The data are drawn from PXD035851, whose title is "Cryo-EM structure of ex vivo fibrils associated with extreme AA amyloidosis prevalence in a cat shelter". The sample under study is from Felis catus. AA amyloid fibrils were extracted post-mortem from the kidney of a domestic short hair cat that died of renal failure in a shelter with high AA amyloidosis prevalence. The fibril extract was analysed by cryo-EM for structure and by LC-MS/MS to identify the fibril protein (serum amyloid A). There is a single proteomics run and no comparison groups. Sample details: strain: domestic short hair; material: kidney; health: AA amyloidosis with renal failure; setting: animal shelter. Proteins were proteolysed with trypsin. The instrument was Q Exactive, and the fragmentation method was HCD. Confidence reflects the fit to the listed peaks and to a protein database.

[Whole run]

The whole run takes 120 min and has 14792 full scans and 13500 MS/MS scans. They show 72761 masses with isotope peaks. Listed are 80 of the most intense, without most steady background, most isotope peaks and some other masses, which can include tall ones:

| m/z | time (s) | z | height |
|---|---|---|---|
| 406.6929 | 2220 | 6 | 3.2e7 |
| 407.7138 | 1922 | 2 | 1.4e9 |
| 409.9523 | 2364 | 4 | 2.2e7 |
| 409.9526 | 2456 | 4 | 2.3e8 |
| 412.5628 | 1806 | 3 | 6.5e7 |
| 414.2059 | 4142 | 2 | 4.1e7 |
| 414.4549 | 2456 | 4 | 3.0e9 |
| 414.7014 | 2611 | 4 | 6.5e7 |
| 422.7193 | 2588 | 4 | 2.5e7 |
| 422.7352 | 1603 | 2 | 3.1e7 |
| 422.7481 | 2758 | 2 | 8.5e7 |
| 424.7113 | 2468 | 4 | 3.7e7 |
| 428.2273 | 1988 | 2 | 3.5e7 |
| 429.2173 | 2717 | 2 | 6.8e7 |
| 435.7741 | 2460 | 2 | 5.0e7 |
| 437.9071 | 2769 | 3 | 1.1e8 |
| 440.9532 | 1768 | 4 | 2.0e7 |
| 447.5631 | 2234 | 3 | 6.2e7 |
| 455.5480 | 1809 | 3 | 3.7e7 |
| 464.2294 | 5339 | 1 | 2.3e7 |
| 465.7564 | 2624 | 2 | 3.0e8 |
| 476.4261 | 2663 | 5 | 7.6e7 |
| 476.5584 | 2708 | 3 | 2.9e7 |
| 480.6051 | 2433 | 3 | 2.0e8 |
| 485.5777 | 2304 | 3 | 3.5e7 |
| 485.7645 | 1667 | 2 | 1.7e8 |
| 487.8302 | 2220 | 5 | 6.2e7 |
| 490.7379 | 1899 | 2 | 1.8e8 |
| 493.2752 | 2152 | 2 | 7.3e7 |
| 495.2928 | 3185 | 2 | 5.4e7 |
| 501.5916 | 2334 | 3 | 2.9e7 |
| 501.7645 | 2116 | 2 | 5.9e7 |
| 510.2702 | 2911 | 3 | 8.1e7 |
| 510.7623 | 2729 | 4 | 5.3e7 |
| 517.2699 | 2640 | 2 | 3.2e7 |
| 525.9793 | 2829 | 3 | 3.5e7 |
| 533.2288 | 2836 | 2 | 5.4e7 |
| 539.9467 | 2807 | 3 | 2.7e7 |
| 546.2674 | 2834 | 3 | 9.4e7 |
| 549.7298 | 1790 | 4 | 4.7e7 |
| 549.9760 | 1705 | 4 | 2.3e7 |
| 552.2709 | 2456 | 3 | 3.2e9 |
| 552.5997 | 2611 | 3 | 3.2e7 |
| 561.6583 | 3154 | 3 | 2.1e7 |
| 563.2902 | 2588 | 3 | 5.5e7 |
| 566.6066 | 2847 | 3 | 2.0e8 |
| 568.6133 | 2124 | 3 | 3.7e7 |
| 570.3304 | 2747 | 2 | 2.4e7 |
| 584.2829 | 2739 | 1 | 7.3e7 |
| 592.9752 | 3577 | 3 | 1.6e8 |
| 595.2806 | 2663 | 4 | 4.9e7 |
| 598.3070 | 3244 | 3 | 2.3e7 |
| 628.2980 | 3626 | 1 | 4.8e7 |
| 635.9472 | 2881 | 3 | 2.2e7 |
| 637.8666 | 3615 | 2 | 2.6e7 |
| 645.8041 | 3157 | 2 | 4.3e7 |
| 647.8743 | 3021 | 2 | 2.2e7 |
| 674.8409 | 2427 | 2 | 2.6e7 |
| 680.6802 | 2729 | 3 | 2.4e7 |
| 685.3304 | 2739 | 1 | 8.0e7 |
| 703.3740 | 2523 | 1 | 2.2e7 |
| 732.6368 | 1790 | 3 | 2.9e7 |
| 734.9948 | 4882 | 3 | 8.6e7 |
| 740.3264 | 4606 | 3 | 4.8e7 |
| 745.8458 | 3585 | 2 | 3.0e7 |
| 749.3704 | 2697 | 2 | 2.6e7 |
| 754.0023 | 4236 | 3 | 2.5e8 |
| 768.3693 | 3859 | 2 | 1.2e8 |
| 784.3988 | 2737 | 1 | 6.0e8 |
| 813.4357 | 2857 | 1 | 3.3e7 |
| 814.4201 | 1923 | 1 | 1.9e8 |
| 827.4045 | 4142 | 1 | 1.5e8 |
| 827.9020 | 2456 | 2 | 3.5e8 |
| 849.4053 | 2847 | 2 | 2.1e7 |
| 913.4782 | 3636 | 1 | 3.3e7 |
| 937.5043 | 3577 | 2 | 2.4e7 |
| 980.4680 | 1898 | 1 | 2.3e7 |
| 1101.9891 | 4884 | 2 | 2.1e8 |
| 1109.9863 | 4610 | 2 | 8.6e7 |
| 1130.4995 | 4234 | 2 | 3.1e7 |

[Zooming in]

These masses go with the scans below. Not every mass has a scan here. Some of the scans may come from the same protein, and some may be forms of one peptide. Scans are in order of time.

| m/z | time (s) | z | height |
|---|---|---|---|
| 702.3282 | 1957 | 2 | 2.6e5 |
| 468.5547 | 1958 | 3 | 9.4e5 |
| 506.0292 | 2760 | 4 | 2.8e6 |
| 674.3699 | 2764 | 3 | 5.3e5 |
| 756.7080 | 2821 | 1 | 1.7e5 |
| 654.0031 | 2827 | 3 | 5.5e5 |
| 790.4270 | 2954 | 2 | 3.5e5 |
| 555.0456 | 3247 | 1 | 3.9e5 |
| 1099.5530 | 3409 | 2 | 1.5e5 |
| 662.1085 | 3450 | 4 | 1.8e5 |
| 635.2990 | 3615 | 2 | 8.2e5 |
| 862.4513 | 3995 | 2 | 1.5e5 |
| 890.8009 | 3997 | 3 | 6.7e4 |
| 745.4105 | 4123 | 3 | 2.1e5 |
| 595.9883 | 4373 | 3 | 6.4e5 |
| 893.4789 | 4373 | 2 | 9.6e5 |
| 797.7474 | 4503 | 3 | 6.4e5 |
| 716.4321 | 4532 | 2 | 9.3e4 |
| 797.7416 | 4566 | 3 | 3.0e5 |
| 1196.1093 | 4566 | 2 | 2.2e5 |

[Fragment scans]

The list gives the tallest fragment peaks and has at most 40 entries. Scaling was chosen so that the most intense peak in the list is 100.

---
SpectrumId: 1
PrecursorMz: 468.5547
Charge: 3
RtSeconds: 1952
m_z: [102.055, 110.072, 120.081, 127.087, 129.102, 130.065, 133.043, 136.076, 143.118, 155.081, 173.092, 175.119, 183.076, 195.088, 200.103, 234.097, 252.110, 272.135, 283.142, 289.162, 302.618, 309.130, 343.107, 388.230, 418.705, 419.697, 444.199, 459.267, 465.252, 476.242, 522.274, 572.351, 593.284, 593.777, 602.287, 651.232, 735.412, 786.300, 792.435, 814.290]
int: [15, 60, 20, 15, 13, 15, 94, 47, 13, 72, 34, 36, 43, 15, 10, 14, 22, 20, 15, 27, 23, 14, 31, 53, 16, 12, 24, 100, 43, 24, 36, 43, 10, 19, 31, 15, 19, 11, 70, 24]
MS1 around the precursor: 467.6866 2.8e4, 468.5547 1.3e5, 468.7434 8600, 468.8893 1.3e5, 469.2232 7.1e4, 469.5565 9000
Annotation: 175.119 [y1], 289.162 [y2], 388.230 [y3], 459.267 [y4], 572.351 [y5], 735.412 [y6], 792.435 [y7], 465.252 [y8++], 522.274 [y10++], 602.287 [y11++], 272.135 [y2-NH3], 593.777 [y11-NH3++], 183.076 [b2-H2O], 343.107 [b3-H2O], 651.232 [b7-H2O], 814.290 [b8-H2O], 102.055 [a1], 173.092 [a2], 195.088 [int(GH)], 252.110 [int(GGH)], 309.130 [int(GGHG)], 110.072 [immonium H], 133.043 [immonium C(cam)], 136.076 [immonium Y]
Possible identities:
* EAC[+57.0215]GGHGYLAVNR, probability 0.99
Protein: Acyl-coenzyme A oxidase (ACOX3, A0ABI7Z2U2)

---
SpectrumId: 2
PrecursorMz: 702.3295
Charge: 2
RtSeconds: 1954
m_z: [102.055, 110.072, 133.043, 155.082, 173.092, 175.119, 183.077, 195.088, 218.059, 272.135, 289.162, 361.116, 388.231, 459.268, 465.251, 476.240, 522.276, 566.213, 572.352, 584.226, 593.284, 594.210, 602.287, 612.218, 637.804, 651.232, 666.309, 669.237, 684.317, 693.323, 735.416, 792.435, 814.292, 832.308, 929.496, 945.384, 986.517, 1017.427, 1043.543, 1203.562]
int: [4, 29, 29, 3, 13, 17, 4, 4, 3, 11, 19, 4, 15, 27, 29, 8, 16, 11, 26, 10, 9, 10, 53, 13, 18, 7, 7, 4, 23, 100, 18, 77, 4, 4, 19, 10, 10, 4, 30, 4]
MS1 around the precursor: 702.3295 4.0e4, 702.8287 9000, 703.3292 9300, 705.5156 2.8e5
The same neutral mass as scan 1, at another charge and at about the same time. Recurring here: scan 1's y3, y4, y5, y6, y7, y8++, y10++ and y11++.
Annotation: 175.119 [y1], 289.162 [y2], 388.231 [y3], 459.268 [y4], 572.352 [y5], 735.416 [y6], 792.435 [y7], 929.496 [y8], 465.251 [y8++], 986.517 [y9], 1043.543 [y10], 522.276 [y10++], 1203.562 [y11], 602.287 [y11++], 637.804 [y12++], 361.116 [b3], 612.218 [b6], 669.237 [b7], 832.308 [b8], 945.384 [b9], 272.135 [y2-NH3], 183.077 [b2-H2O], 594.210 [b6-H2O], 651.232 [b7-H2O], 814.292 [b8-H2O], 102.055 [a1], 173.092 [a2], 584.226 [a6], 693.323 [p-H2O++], 195.088 [int(GH)], 218.059 [int(C[+57.0215]G)], 110.072 [immonium H], 133.043 [immonium C(cam)]
Possible identities:
* EAC[+57.0215]GGHGYLAVNR, probability 0.99
Protein: Acyl-coenzyme A oxidase (ACOX3, A0ABI7Z2U2)

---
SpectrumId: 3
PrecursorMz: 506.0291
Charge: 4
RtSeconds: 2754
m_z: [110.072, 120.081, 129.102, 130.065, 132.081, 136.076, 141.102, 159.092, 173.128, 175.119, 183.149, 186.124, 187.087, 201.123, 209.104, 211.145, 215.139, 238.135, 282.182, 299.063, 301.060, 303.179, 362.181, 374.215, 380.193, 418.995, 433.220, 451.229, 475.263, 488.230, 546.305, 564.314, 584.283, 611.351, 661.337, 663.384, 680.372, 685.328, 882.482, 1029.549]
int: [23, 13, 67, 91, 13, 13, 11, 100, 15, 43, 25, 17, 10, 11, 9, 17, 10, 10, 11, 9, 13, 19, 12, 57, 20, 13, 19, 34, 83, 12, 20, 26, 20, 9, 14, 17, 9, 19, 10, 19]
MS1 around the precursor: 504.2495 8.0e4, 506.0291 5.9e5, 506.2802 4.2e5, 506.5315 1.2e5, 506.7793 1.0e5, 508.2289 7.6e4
Annotation: 175.119 [y1], 303.179 [y2], 374.215 [y3], 475.263 [y4], 238.135 [y4++], 661.337 [y5], 1029.549 [y9], 380.193 [b3], 451.229 [b4], 564.314 [b5], 663.384 [b6], 362.181 [b3-H2O], 433.220 [b4-H2O], 546.305 [b5-H2O], 215.139 [a2], 183.149 [int(PL-CO)], 186.124 [int(GK)], 209.104 [int(HA)], 211.145 [int(PL)], 282.182 [int(PLA)], 110.072 [immonium H], 159.092 [immonium W]
Possible identities:
* EIHALVSGGKPLASWTAQR, probability 0.99
Protein: Acyl-coenzyme A oxidase (ACOX3, A0ABI7Z2U2)

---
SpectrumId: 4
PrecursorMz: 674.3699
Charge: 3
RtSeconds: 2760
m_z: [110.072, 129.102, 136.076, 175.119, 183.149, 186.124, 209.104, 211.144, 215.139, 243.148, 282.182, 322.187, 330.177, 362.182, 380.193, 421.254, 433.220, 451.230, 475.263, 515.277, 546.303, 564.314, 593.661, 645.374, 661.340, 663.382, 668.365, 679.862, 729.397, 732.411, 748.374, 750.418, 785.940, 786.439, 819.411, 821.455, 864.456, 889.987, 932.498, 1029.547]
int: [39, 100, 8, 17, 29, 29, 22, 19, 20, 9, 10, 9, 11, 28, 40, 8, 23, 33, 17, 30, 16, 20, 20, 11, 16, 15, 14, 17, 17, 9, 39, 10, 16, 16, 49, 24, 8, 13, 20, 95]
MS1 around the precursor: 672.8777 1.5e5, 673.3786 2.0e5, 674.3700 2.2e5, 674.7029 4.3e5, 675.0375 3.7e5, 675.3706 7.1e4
The same neutral mass as scan 3, at another charge and at about the same time. Recurring here: that scan's b3, b4, b5, b6, y1, y4, y5 and y9.
Annotation: 175.119 [y1], 475.263 [y4], 661.340 [y5], 748.374 [y6], 819.411 [y7], 932.498 [y8], 1029.547 [y9], 515.277 [y9++], 679.862 [y13++], 729.397 [y14++], 785.940 [y15++], 821.455 [y16++], 889.987 [y17++], 593.661 [y17+++], 380.193 [b3], 451.230 [b4], 564.314 [b5], 663.382 [b6], 750.418 [b7], 864.456 [b9], 362.182 [b3-H2O], 433.220 [b4-H2O], 546.303 [b5-H2O], 645.374 [b6-H2O], 732.411 [b7-H2O], 215.139 [a2], 668.365 [p-H2O+++], 183.149 [int(PL-CO)], 186.124 [int(GK)], 209.104 [int(HA)], 211.144 [int(PL)], 282.182 [int(PLA)], 322.187 [int(IHA)], 330.177 [int(SGGK)], 421.254 [int(HALV)], 110.072 [immonium H], 786.439 [y15++ 13C]
Possible identities:
* EIHALVSGGKPLASWTAQR, probability 0.99
Protein: Acyl-coenzyme A oxidase (ACOX3, A0ABI7Z2U2)

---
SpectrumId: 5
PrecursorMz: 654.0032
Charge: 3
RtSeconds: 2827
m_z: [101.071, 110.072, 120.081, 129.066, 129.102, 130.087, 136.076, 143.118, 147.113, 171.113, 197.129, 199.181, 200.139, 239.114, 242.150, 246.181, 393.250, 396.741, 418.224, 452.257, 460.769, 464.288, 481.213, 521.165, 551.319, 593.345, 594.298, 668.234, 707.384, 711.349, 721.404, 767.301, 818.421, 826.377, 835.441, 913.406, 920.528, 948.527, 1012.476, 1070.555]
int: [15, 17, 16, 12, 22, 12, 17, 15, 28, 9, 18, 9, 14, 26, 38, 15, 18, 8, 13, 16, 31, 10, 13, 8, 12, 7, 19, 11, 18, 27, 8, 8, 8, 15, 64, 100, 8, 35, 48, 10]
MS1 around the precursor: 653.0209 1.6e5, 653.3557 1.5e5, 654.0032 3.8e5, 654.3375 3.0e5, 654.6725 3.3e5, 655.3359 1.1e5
Annotation: 147.113 [y1], 246.181 [y2], 393.250 [y3], 197.129 [y3++], 464.288 [y4], 551.319 [y5], 711.349 [y6], 826.377 [y7], 913.406 [y8], 1012.476 [y9], 129.066 [b2], 242.150 [b3], 593.345 [b6], 721.404 [b7], 835.441 [b8], 418.224 [b8++], 948.527 [b9], 129.102 [y1-H2O], 130.087 [y1-NH3], 818.421 [b8-NH3], 101.071 [a2], 920.528 [a9], 239.114 [int(TH)], 481.213 [int(THQN)], 110.072 [immonium H], 120.081 [immonium F]
Possible identities:
* GALITHQNIVSDC[+57.0215]SAFVK, probability 0.99
Protein: Long-chain-fatty-acid--CoA ligase (ACSL1, A0ABI7X0R7)

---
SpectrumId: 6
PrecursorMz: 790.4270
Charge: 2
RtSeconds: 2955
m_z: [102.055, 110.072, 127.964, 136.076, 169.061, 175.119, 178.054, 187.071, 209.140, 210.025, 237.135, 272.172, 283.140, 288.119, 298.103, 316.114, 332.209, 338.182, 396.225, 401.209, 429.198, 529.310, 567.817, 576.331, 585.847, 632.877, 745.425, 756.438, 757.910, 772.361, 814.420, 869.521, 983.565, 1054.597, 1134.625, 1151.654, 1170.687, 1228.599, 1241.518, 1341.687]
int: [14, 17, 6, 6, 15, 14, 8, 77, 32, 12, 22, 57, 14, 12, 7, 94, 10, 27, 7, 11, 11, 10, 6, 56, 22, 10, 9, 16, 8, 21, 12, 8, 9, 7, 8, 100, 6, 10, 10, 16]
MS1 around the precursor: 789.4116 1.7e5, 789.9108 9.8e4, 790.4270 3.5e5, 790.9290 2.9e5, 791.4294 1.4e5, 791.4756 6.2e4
Annotation: 175.119 [y1], 272.172 [y2], 529.310 [y4], 756.438 [y6], 869.521 [y7], 983.565 [y8], 1054.597 [y9], 1151.654 [y10], 576.331 [y10++], 632.877 [y11++], 187.071 [b2], 316.114 [b3], 429.198 [b4], 1134.625 [y10-NH3], 567.817 [y10-NH3++], 169.061 [b2-H2O], 298.103 [b3-H2O], 102.055 [a1], 288.119 [a3], 283.140 [int(PAN)], 396.225 [int(LPAN)]
Possible identities:
* [+42.0106]-SGELPANINIKEPR, probability 0.99
Protein: Sideroflexin-1 (SFXN1, A0ABI7ZSE8)

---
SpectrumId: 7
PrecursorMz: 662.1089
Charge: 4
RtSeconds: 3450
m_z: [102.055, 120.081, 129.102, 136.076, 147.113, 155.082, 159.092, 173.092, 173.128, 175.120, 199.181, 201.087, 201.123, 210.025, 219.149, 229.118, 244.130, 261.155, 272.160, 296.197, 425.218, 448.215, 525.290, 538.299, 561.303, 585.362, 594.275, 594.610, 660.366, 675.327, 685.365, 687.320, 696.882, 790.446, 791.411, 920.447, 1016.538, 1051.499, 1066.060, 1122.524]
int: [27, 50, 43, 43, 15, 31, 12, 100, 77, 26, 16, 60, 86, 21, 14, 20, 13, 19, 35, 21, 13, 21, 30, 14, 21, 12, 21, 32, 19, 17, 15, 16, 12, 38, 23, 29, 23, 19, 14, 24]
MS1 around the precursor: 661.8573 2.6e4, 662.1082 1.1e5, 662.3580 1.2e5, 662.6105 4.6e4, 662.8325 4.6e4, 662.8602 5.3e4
Annotation: 147.113 [y1], 261.155 [y2], 675.327 [y6], 1016.538 [y18++], 1066.060 [y19++], 201.087 [b2], 129.102 [y1-H2O], 244.130 [y2-NH3], 173.092 [a2], 102.055 [immonium E], 120.081 [immonium F]
Possible identities:
* AELSLVFVDKPEKADTLLEGVENK isolated at M+1, probability 0.90
Protein: Long-chain-fatty-acid--CoA ligase (ACSL1, A0ABI7X0R7)

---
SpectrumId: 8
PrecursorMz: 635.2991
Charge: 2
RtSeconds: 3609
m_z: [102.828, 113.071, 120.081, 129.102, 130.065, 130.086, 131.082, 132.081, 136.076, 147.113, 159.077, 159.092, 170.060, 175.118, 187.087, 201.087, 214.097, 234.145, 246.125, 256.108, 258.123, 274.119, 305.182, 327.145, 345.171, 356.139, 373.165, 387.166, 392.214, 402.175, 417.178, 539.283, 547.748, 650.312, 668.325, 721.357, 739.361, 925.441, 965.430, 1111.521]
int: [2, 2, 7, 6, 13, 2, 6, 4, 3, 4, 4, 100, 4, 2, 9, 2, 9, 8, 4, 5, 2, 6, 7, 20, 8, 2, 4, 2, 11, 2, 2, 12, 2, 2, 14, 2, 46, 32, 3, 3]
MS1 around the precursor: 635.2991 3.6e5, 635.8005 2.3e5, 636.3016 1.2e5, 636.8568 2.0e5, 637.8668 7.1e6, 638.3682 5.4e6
Annotation: 147.113 [y1], 234.145 [y2], 305.182 [y3], 392.214 [y4], 539.283 [y5], 668.325 [y6], 739.361 [y7], 925.441 [y8], 1111.521 [y9], 159.077 [b2], 129.102 [y1-H2O], 130.086 [y1-NH3], 650.312 [y6-H2O], 721.357 [y7-H2O], 547.748 [y9-NH3++], 327.145 [b3-H2O], 131.082 [a2], 201.087 [int(AE)], 246.125 [int(SW-CO)], 256.108 [int(SW-H2O)], 258.123 [int(WA)], 274.119 [int(SW)], 345.171 [int(WW-CO)], 373.165 [int(WW)], 387.166 [int(WAE)], 120.081 [immonium F], 159.092 [immonium W]
Possible identities:
* ASWWAEFSASK, probability 0.99
Protein: Acyl-coenzyme A oxidase (ACOX3, A0ABI7Z2U2)

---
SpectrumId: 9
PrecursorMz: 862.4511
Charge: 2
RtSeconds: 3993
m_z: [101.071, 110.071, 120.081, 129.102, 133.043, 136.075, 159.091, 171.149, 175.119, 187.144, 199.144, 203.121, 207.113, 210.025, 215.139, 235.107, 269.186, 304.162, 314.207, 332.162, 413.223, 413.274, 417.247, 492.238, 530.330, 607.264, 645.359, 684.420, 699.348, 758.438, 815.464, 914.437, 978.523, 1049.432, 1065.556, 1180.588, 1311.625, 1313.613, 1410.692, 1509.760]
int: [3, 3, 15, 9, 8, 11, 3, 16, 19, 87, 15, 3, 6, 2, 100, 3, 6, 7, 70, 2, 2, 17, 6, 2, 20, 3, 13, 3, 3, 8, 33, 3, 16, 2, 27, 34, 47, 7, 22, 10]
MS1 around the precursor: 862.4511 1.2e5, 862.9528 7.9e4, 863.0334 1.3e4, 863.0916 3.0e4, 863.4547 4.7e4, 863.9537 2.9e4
Annotation: 175.119 [y1], 304.162 [y2], 417.247 [y3], 530.330 [y4], 645.359 [y5], 758.438 [y6], 815.464 [y7], 978.523 [y8], 1065.556 [y9], 1180.588 [y10], 1311.625 [y11], 1410.692 [y12], 1509.760 [y13], 215.139 [b2], 314.207 [b3], 413.274 [b4], 187.144 [a2], 171.149 [int(VV-CO)], 199.144 [int(VV)], 136.075 [immonium Y]
Possible identities:
* TIVVMDSYGIDLLER, probability 0.99
Protein: Long-chain-fatty-acid--CoA ligase (ACSL1, A0ABI7X0R7)

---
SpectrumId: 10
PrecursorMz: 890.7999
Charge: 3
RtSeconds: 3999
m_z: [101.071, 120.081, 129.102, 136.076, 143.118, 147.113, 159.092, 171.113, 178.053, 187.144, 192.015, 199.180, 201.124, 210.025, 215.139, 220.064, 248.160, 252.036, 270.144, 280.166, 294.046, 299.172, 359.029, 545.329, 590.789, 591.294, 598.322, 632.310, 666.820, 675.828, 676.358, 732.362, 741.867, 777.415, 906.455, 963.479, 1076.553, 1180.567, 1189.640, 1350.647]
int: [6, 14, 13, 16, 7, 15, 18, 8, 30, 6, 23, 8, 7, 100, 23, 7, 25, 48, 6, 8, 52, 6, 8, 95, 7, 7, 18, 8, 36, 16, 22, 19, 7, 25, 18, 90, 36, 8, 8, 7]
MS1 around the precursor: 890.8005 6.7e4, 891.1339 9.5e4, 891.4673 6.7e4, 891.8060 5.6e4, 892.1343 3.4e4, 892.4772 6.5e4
Annotation: 147.113 [y1], 248.160 [y2], 545.329 [y5], 676.358 [y6], 777.415 [y7], 906.455 [y8], 963.479 [y9], 1076.553 [y10], 1189.640 [y11], 171.113 [b2], 299.172 [b3], 1180.567 [b11], 590.789 [b11++], 129.102 [y1-H2O], 632.310 [b12-H2O++], 1350.647 [b13-H2O], 675.828 [b13-H2O++], 732.362 [b14-H2O++], 143.118 [a2], 187.144 [int(IT-CO)], 201.124 [int(VT)], 215.139 [int(IT)], 101.071 [immonium Q], 591.294 [b11++ 13C]
Possible identities:
* GLQVVEHAC[+57.0215]SVTSLLLGETMPSITK, probability 0.99
Protein: methylmalonate-semialdehyde dehydrogenase (CoA acylating) (ALDH6A1, A0ABI8AAA9)

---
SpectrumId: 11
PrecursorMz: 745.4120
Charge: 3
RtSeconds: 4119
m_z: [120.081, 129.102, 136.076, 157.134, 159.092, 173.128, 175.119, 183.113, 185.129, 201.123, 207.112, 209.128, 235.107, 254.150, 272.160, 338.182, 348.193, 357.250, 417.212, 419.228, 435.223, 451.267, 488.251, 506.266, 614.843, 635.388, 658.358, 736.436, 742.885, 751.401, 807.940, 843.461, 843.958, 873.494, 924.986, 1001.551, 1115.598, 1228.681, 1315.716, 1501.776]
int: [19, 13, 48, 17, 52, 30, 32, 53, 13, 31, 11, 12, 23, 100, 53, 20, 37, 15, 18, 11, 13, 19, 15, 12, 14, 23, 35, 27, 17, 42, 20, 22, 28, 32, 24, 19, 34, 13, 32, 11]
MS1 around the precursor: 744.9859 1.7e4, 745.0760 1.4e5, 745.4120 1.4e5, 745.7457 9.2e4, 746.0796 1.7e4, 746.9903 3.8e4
Annotation: 175.119 [y1], 338.182 [y2], 451.267 [y3], 635.388 [y5], 736.436 [y6], 873.494 [y7], 1001.551 [y8], 1115.598 [y9], 1228.681 [y10], 614.843 [y10++], 1315.716 [y11], 658.358 [y11++], 1501.776 [y12], 751.401 [y12++], 807.940 [y13++], 843.461 [y14++], 924.986 [y15++], 201.123 [b2], 272.160 [b3], 742.885 [y12-NH3++], 183.113 [b2-H2O], 254.150 [b3-H2O], 173.128 [a2], 157.134 [int(AL-CO)], 185.129 [int(AL)], 207.112 [int(YA-CO)], 235.107 [int(YA)], 348.193 [int(ALY)], 419.228 [int(ALYA)], 435.223 [int(SALY)], 136.076 [immonium Y], 159.092 [immonium W], 843.958 [y14++ 13C]
Possible identities:
* LSALYALWSLNQHTALLYR isolated at M+1, probability 0.99
Protein: Acyl-coenzyme A oxidase (ACOX3, A0ABI7Z2U2)

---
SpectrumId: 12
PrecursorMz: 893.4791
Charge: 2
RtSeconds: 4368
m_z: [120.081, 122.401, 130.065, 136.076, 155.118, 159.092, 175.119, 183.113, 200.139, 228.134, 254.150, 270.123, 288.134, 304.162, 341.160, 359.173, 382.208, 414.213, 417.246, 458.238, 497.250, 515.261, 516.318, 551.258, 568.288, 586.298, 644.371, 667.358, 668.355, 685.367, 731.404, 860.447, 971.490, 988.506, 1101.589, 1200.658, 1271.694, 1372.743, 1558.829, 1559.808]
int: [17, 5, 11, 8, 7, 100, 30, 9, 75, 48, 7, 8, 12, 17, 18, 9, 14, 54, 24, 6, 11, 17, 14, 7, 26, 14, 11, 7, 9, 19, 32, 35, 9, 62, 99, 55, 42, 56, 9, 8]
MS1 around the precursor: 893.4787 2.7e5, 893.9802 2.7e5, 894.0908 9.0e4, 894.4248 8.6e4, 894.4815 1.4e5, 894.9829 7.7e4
Annotation: 175.119 [y1], 304.162 [y2], 417.246 [y3], 516.318 [y4], 644.371 [y5], 731.404 [y6], 860.447 [y7], 988.506 [y8], 1101.589 [y9], 1200.658 [y10], 1271.694 [y11], 1372.743 [y12], 1558.829 [y13], 228.134 [b2], 414.213 [b3], 515.261 [b4], 586.298 [b5], 685.367 [b6], 497.250 [b4-H2O], 568.288 [b5-H2O], 667.358 [b6-H2O], 200.139 [a2], 270.123 [int(WT-H2O)], 288.134 [int(WT)], 341.160 [int(WTA-H2O)], 359.173 [int(WTA)], 458.238 [int(WTAV)], 159.092 [immonium W]
Possible identities:
* NLWTAVLQESQVLER, probability 0.99
Protein: Acyl-coenzyme A oxidase (ACOX3, A0ABI7Z2U2)

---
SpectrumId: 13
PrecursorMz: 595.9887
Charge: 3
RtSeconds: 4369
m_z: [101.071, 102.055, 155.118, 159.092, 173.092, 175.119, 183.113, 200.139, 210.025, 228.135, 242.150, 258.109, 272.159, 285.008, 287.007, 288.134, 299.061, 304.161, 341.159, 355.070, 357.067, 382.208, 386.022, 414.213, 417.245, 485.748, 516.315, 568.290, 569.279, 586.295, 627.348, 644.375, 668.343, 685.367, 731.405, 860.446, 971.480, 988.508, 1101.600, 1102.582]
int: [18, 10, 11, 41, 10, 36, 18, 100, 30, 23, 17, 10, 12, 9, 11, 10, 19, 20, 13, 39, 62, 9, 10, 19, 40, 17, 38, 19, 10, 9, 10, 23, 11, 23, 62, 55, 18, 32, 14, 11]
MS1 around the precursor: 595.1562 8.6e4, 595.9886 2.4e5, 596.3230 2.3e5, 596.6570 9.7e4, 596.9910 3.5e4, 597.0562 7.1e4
Same neutral mass as scan 12, in a different charge state and at about the same time. Recurring here: that scan's y2, y3, y4, y5, y6, y7, y8 and y9.
Annotation: 175.119 [y1], 304.161 [y2], 417.245 [y3], 516.315 [y4], 644.375 [y5], 731.405 [y6], 860.446 [y7], 988.508 [y8], 1101.600 [y9], 228.135 [b2], 414.213 [b3], 586.295 [b5], 685.367 [b6], 627.348 [y5-NH3], 971.480 [y8-NH3], 485.748 [y8-H2O++], 568.290 [b5-H2O], 569.279 [b5-NH3], 668.343 [b6-NH3], 200.139 [a2], 173.092 [int(TA)], 242.150 [int(LQ)], 258.109 [int(QE)], 272.159 [int(TAV)], 288.134 [int(WT)], 101.071 [immonium Q], 102.055 [immonium E], 159.092 [immonium W]
Possible identities:
* NLWTAVLQESQVLER, probability 0.99
Protein: Acyl-coenzyme A oxidase (ACOX3, A0ABI7Z2U2)

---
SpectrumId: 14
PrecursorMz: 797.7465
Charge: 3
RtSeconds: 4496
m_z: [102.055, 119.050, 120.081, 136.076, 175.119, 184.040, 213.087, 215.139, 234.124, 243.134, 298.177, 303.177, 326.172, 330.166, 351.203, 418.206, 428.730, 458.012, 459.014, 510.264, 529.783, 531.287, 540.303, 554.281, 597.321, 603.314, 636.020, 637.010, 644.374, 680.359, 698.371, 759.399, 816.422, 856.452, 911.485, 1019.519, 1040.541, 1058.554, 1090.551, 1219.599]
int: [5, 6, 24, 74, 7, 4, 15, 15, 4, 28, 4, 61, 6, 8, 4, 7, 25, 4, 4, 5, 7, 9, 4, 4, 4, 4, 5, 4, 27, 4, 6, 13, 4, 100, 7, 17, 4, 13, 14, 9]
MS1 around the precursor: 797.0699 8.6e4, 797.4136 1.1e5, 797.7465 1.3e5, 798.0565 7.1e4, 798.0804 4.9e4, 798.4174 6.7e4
Annotation: 175.119 [y1], 303.177 [y2], 418.206 [y3], 531.287 [y4], 644.374 [y5], 759.399 [y6], 856.452 [y7], 428.730 [y7++], 1019.519 [y8], 510.264 [y8++], 1090.551 [y9], 1219.599 [y10], 243.134 [b2], 330.166 [b3], 540.303 [b5], 597.321 [b6], 698.371 [b7], 680.359 [b7-H2O], 215.139 [a2], 213.087 [int(PD)], 298.177 [int(SPL)], 326.172 [int(PDI)], 554.281 [int(PDILD)], 102.055 [immonium E], 120.081 [immonium F], 136.076 [immonium Y]
Possible identities:
* LESPLGTVDFLEAYPDILDQR, probability 0.90
Protein: Acyl-coenzyme A oxidase (ACOX3, A0ABI7Z2U2)

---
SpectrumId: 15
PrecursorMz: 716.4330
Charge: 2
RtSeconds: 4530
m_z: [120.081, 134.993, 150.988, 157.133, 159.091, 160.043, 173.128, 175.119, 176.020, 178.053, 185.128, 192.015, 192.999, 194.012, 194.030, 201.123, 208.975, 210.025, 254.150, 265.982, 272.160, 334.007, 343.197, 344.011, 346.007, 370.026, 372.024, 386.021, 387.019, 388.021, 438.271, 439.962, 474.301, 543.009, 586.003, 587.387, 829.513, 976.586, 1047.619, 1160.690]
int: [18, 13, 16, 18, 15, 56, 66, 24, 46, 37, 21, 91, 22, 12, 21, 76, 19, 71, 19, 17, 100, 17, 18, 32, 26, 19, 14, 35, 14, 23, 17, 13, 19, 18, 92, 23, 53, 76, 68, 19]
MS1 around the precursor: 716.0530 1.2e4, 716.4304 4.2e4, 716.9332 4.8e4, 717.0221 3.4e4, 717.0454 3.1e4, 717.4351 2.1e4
Annotation: 175.119 [y1], 474.301 [y4], 587.387 [y5], 829.513 [y7], 976.586 [y8], 1047.619 [y9], 201.123 [b2], 272.160 [b3], 254.150 [b3-H2O], 438.271 [b5-H2O], 173.128 [a2], 157.133 [int(LA-CO)], 185.128 [int(LA)], 120.081 [immonium F]
Possible identities:
* SLALAFLELTVVR, probability 0.99
Protein: Acyl-coenzyme A oxidase (ACOX3, A0ABI7Z2U2)

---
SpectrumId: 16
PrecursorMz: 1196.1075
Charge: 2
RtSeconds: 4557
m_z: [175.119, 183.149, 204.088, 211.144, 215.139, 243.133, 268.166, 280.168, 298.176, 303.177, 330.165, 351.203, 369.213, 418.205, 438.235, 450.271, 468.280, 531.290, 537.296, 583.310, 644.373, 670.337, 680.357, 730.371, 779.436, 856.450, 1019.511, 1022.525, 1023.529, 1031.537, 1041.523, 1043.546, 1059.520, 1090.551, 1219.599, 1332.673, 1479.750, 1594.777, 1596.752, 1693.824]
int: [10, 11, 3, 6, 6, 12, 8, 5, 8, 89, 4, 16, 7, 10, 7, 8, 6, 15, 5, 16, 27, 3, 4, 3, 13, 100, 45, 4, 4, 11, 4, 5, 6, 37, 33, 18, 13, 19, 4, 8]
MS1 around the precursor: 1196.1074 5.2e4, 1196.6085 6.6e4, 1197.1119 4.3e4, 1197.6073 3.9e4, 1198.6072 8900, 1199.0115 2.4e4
Same neutral mass as scan 14, at another charge. Shared peaks include that scan's y2, y3, y4, y5, y7, y8, y9 and y10.
Annotation: 175.119 [y1], 303.177 [y2], 418.205 [y3], 531.290 [y4], 644.373 [y5], 856.450 [y7], 1019.511 [y8], 1090.551 [y9], 1219.599 [y10], 1332.673 [y11], 1479.750 [y12], 1594.777 [y13], 1693.824 [y14], 1031.537 [y18++], 243.133 [b2], 330.165 [b3], 1059.520 [b10], 1022.525 [y18-H2O++], 680.357 [b7-H2O], 779.436 [b8-H2O], 1041.523 [b10-H2O], 215.139 [a2], 183.149 [int(PL-CO)], 211.144 [int(PL)], 268.166 [int(PLG)], 298.176 [int(SPL)], 369.213 [int(PLGT)], 468.280 [int(PLGTV)], 583.310 [int(PLGTVD)]
Possible identities:
* LESPLGTVDFLEAYPDILDQR, probability 0.99
Protein: Acyl-coenzyme A oxidase (ACOX3, A0ABI7Z2U2)

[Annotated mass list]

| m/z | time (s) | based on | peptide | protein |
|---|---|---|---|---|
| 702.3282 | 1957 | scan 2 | EAC[+57.0215]GGHGYLAVNR | ACOX3 |
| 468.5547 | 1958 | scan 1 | EAC[+57.0215]GGHGYLAVNR | ACOX3 |
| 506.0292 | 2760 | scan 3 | EIHALVSGGKPLASWTAQR | ACOX3 |
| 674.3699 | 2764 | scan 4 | EIHALVSGGKPLASWTAQR | ACOX3 |
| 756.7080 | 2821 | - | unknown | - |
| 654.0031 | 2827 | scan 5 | GALITHQNIVSDC[+57.0215]SAFVK | ACSL1 |
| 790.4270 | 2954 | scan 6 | [+42.0106]-SGELPANINIKEPR | SFXN1 |
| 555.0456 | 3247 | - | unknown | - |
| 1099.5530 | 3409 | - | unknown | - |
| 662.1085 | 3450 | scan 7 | AELSLVFVDKPEKADTLLEGVENK isolated at M+1 | ACSL1 |
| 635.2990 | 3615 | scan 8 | ASWWAEFSASK | ACOX3 |
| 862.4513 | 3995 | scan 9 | TIVVMDSYGIDLLER | ACSL1 |
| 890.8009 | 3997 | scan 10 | GLQVVEHAC[+57.0215]SVTSLLLGETMPSITK | ALDH6A1 |
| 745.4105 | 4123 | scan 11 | LSALYALWSLNQHTALLYR isolated at M+1 | ACOX3 |
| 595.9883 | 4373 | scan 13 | NLWTAVLQESQVLER | ACOX3 |
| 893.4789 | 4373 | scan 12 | NLWTAVLQESQVLER | ACOX3 |
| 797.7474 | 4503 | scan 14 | LESPLGTVDFLEAYPDILDQR | ACOX3 |
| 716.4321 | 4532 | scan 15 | SLALAFLELTVVR | ACOX3 |
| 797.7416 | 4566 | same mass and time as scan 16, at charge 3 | LESPLGTVDFLEAYPDILDQR | ACOX3 |
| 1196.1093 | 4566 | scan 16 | LESPLGTVDFLEAYPDILDQR | ACOX3 |

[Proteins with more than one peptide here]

- Scans 1, 2, 3, 4, 8, 11, 12, 13, 14, 15 and 16: 7 peptides of Acyl-coenzyme A oxidase (ACOX3, A0ABI7Z2U2). These scans cover residues 399-417, 424-436, 479-499, 557-569, 591-609 and 665-690 of its 700 residues.
- Scans 5, 7 and 9: 3 peptides of Long-chain-fatty-acid--CoA ligase (ACSL1, A0ABI7X0R7). These scans cover residues 193-216, 223-237 and 285-302 of its 724 residues.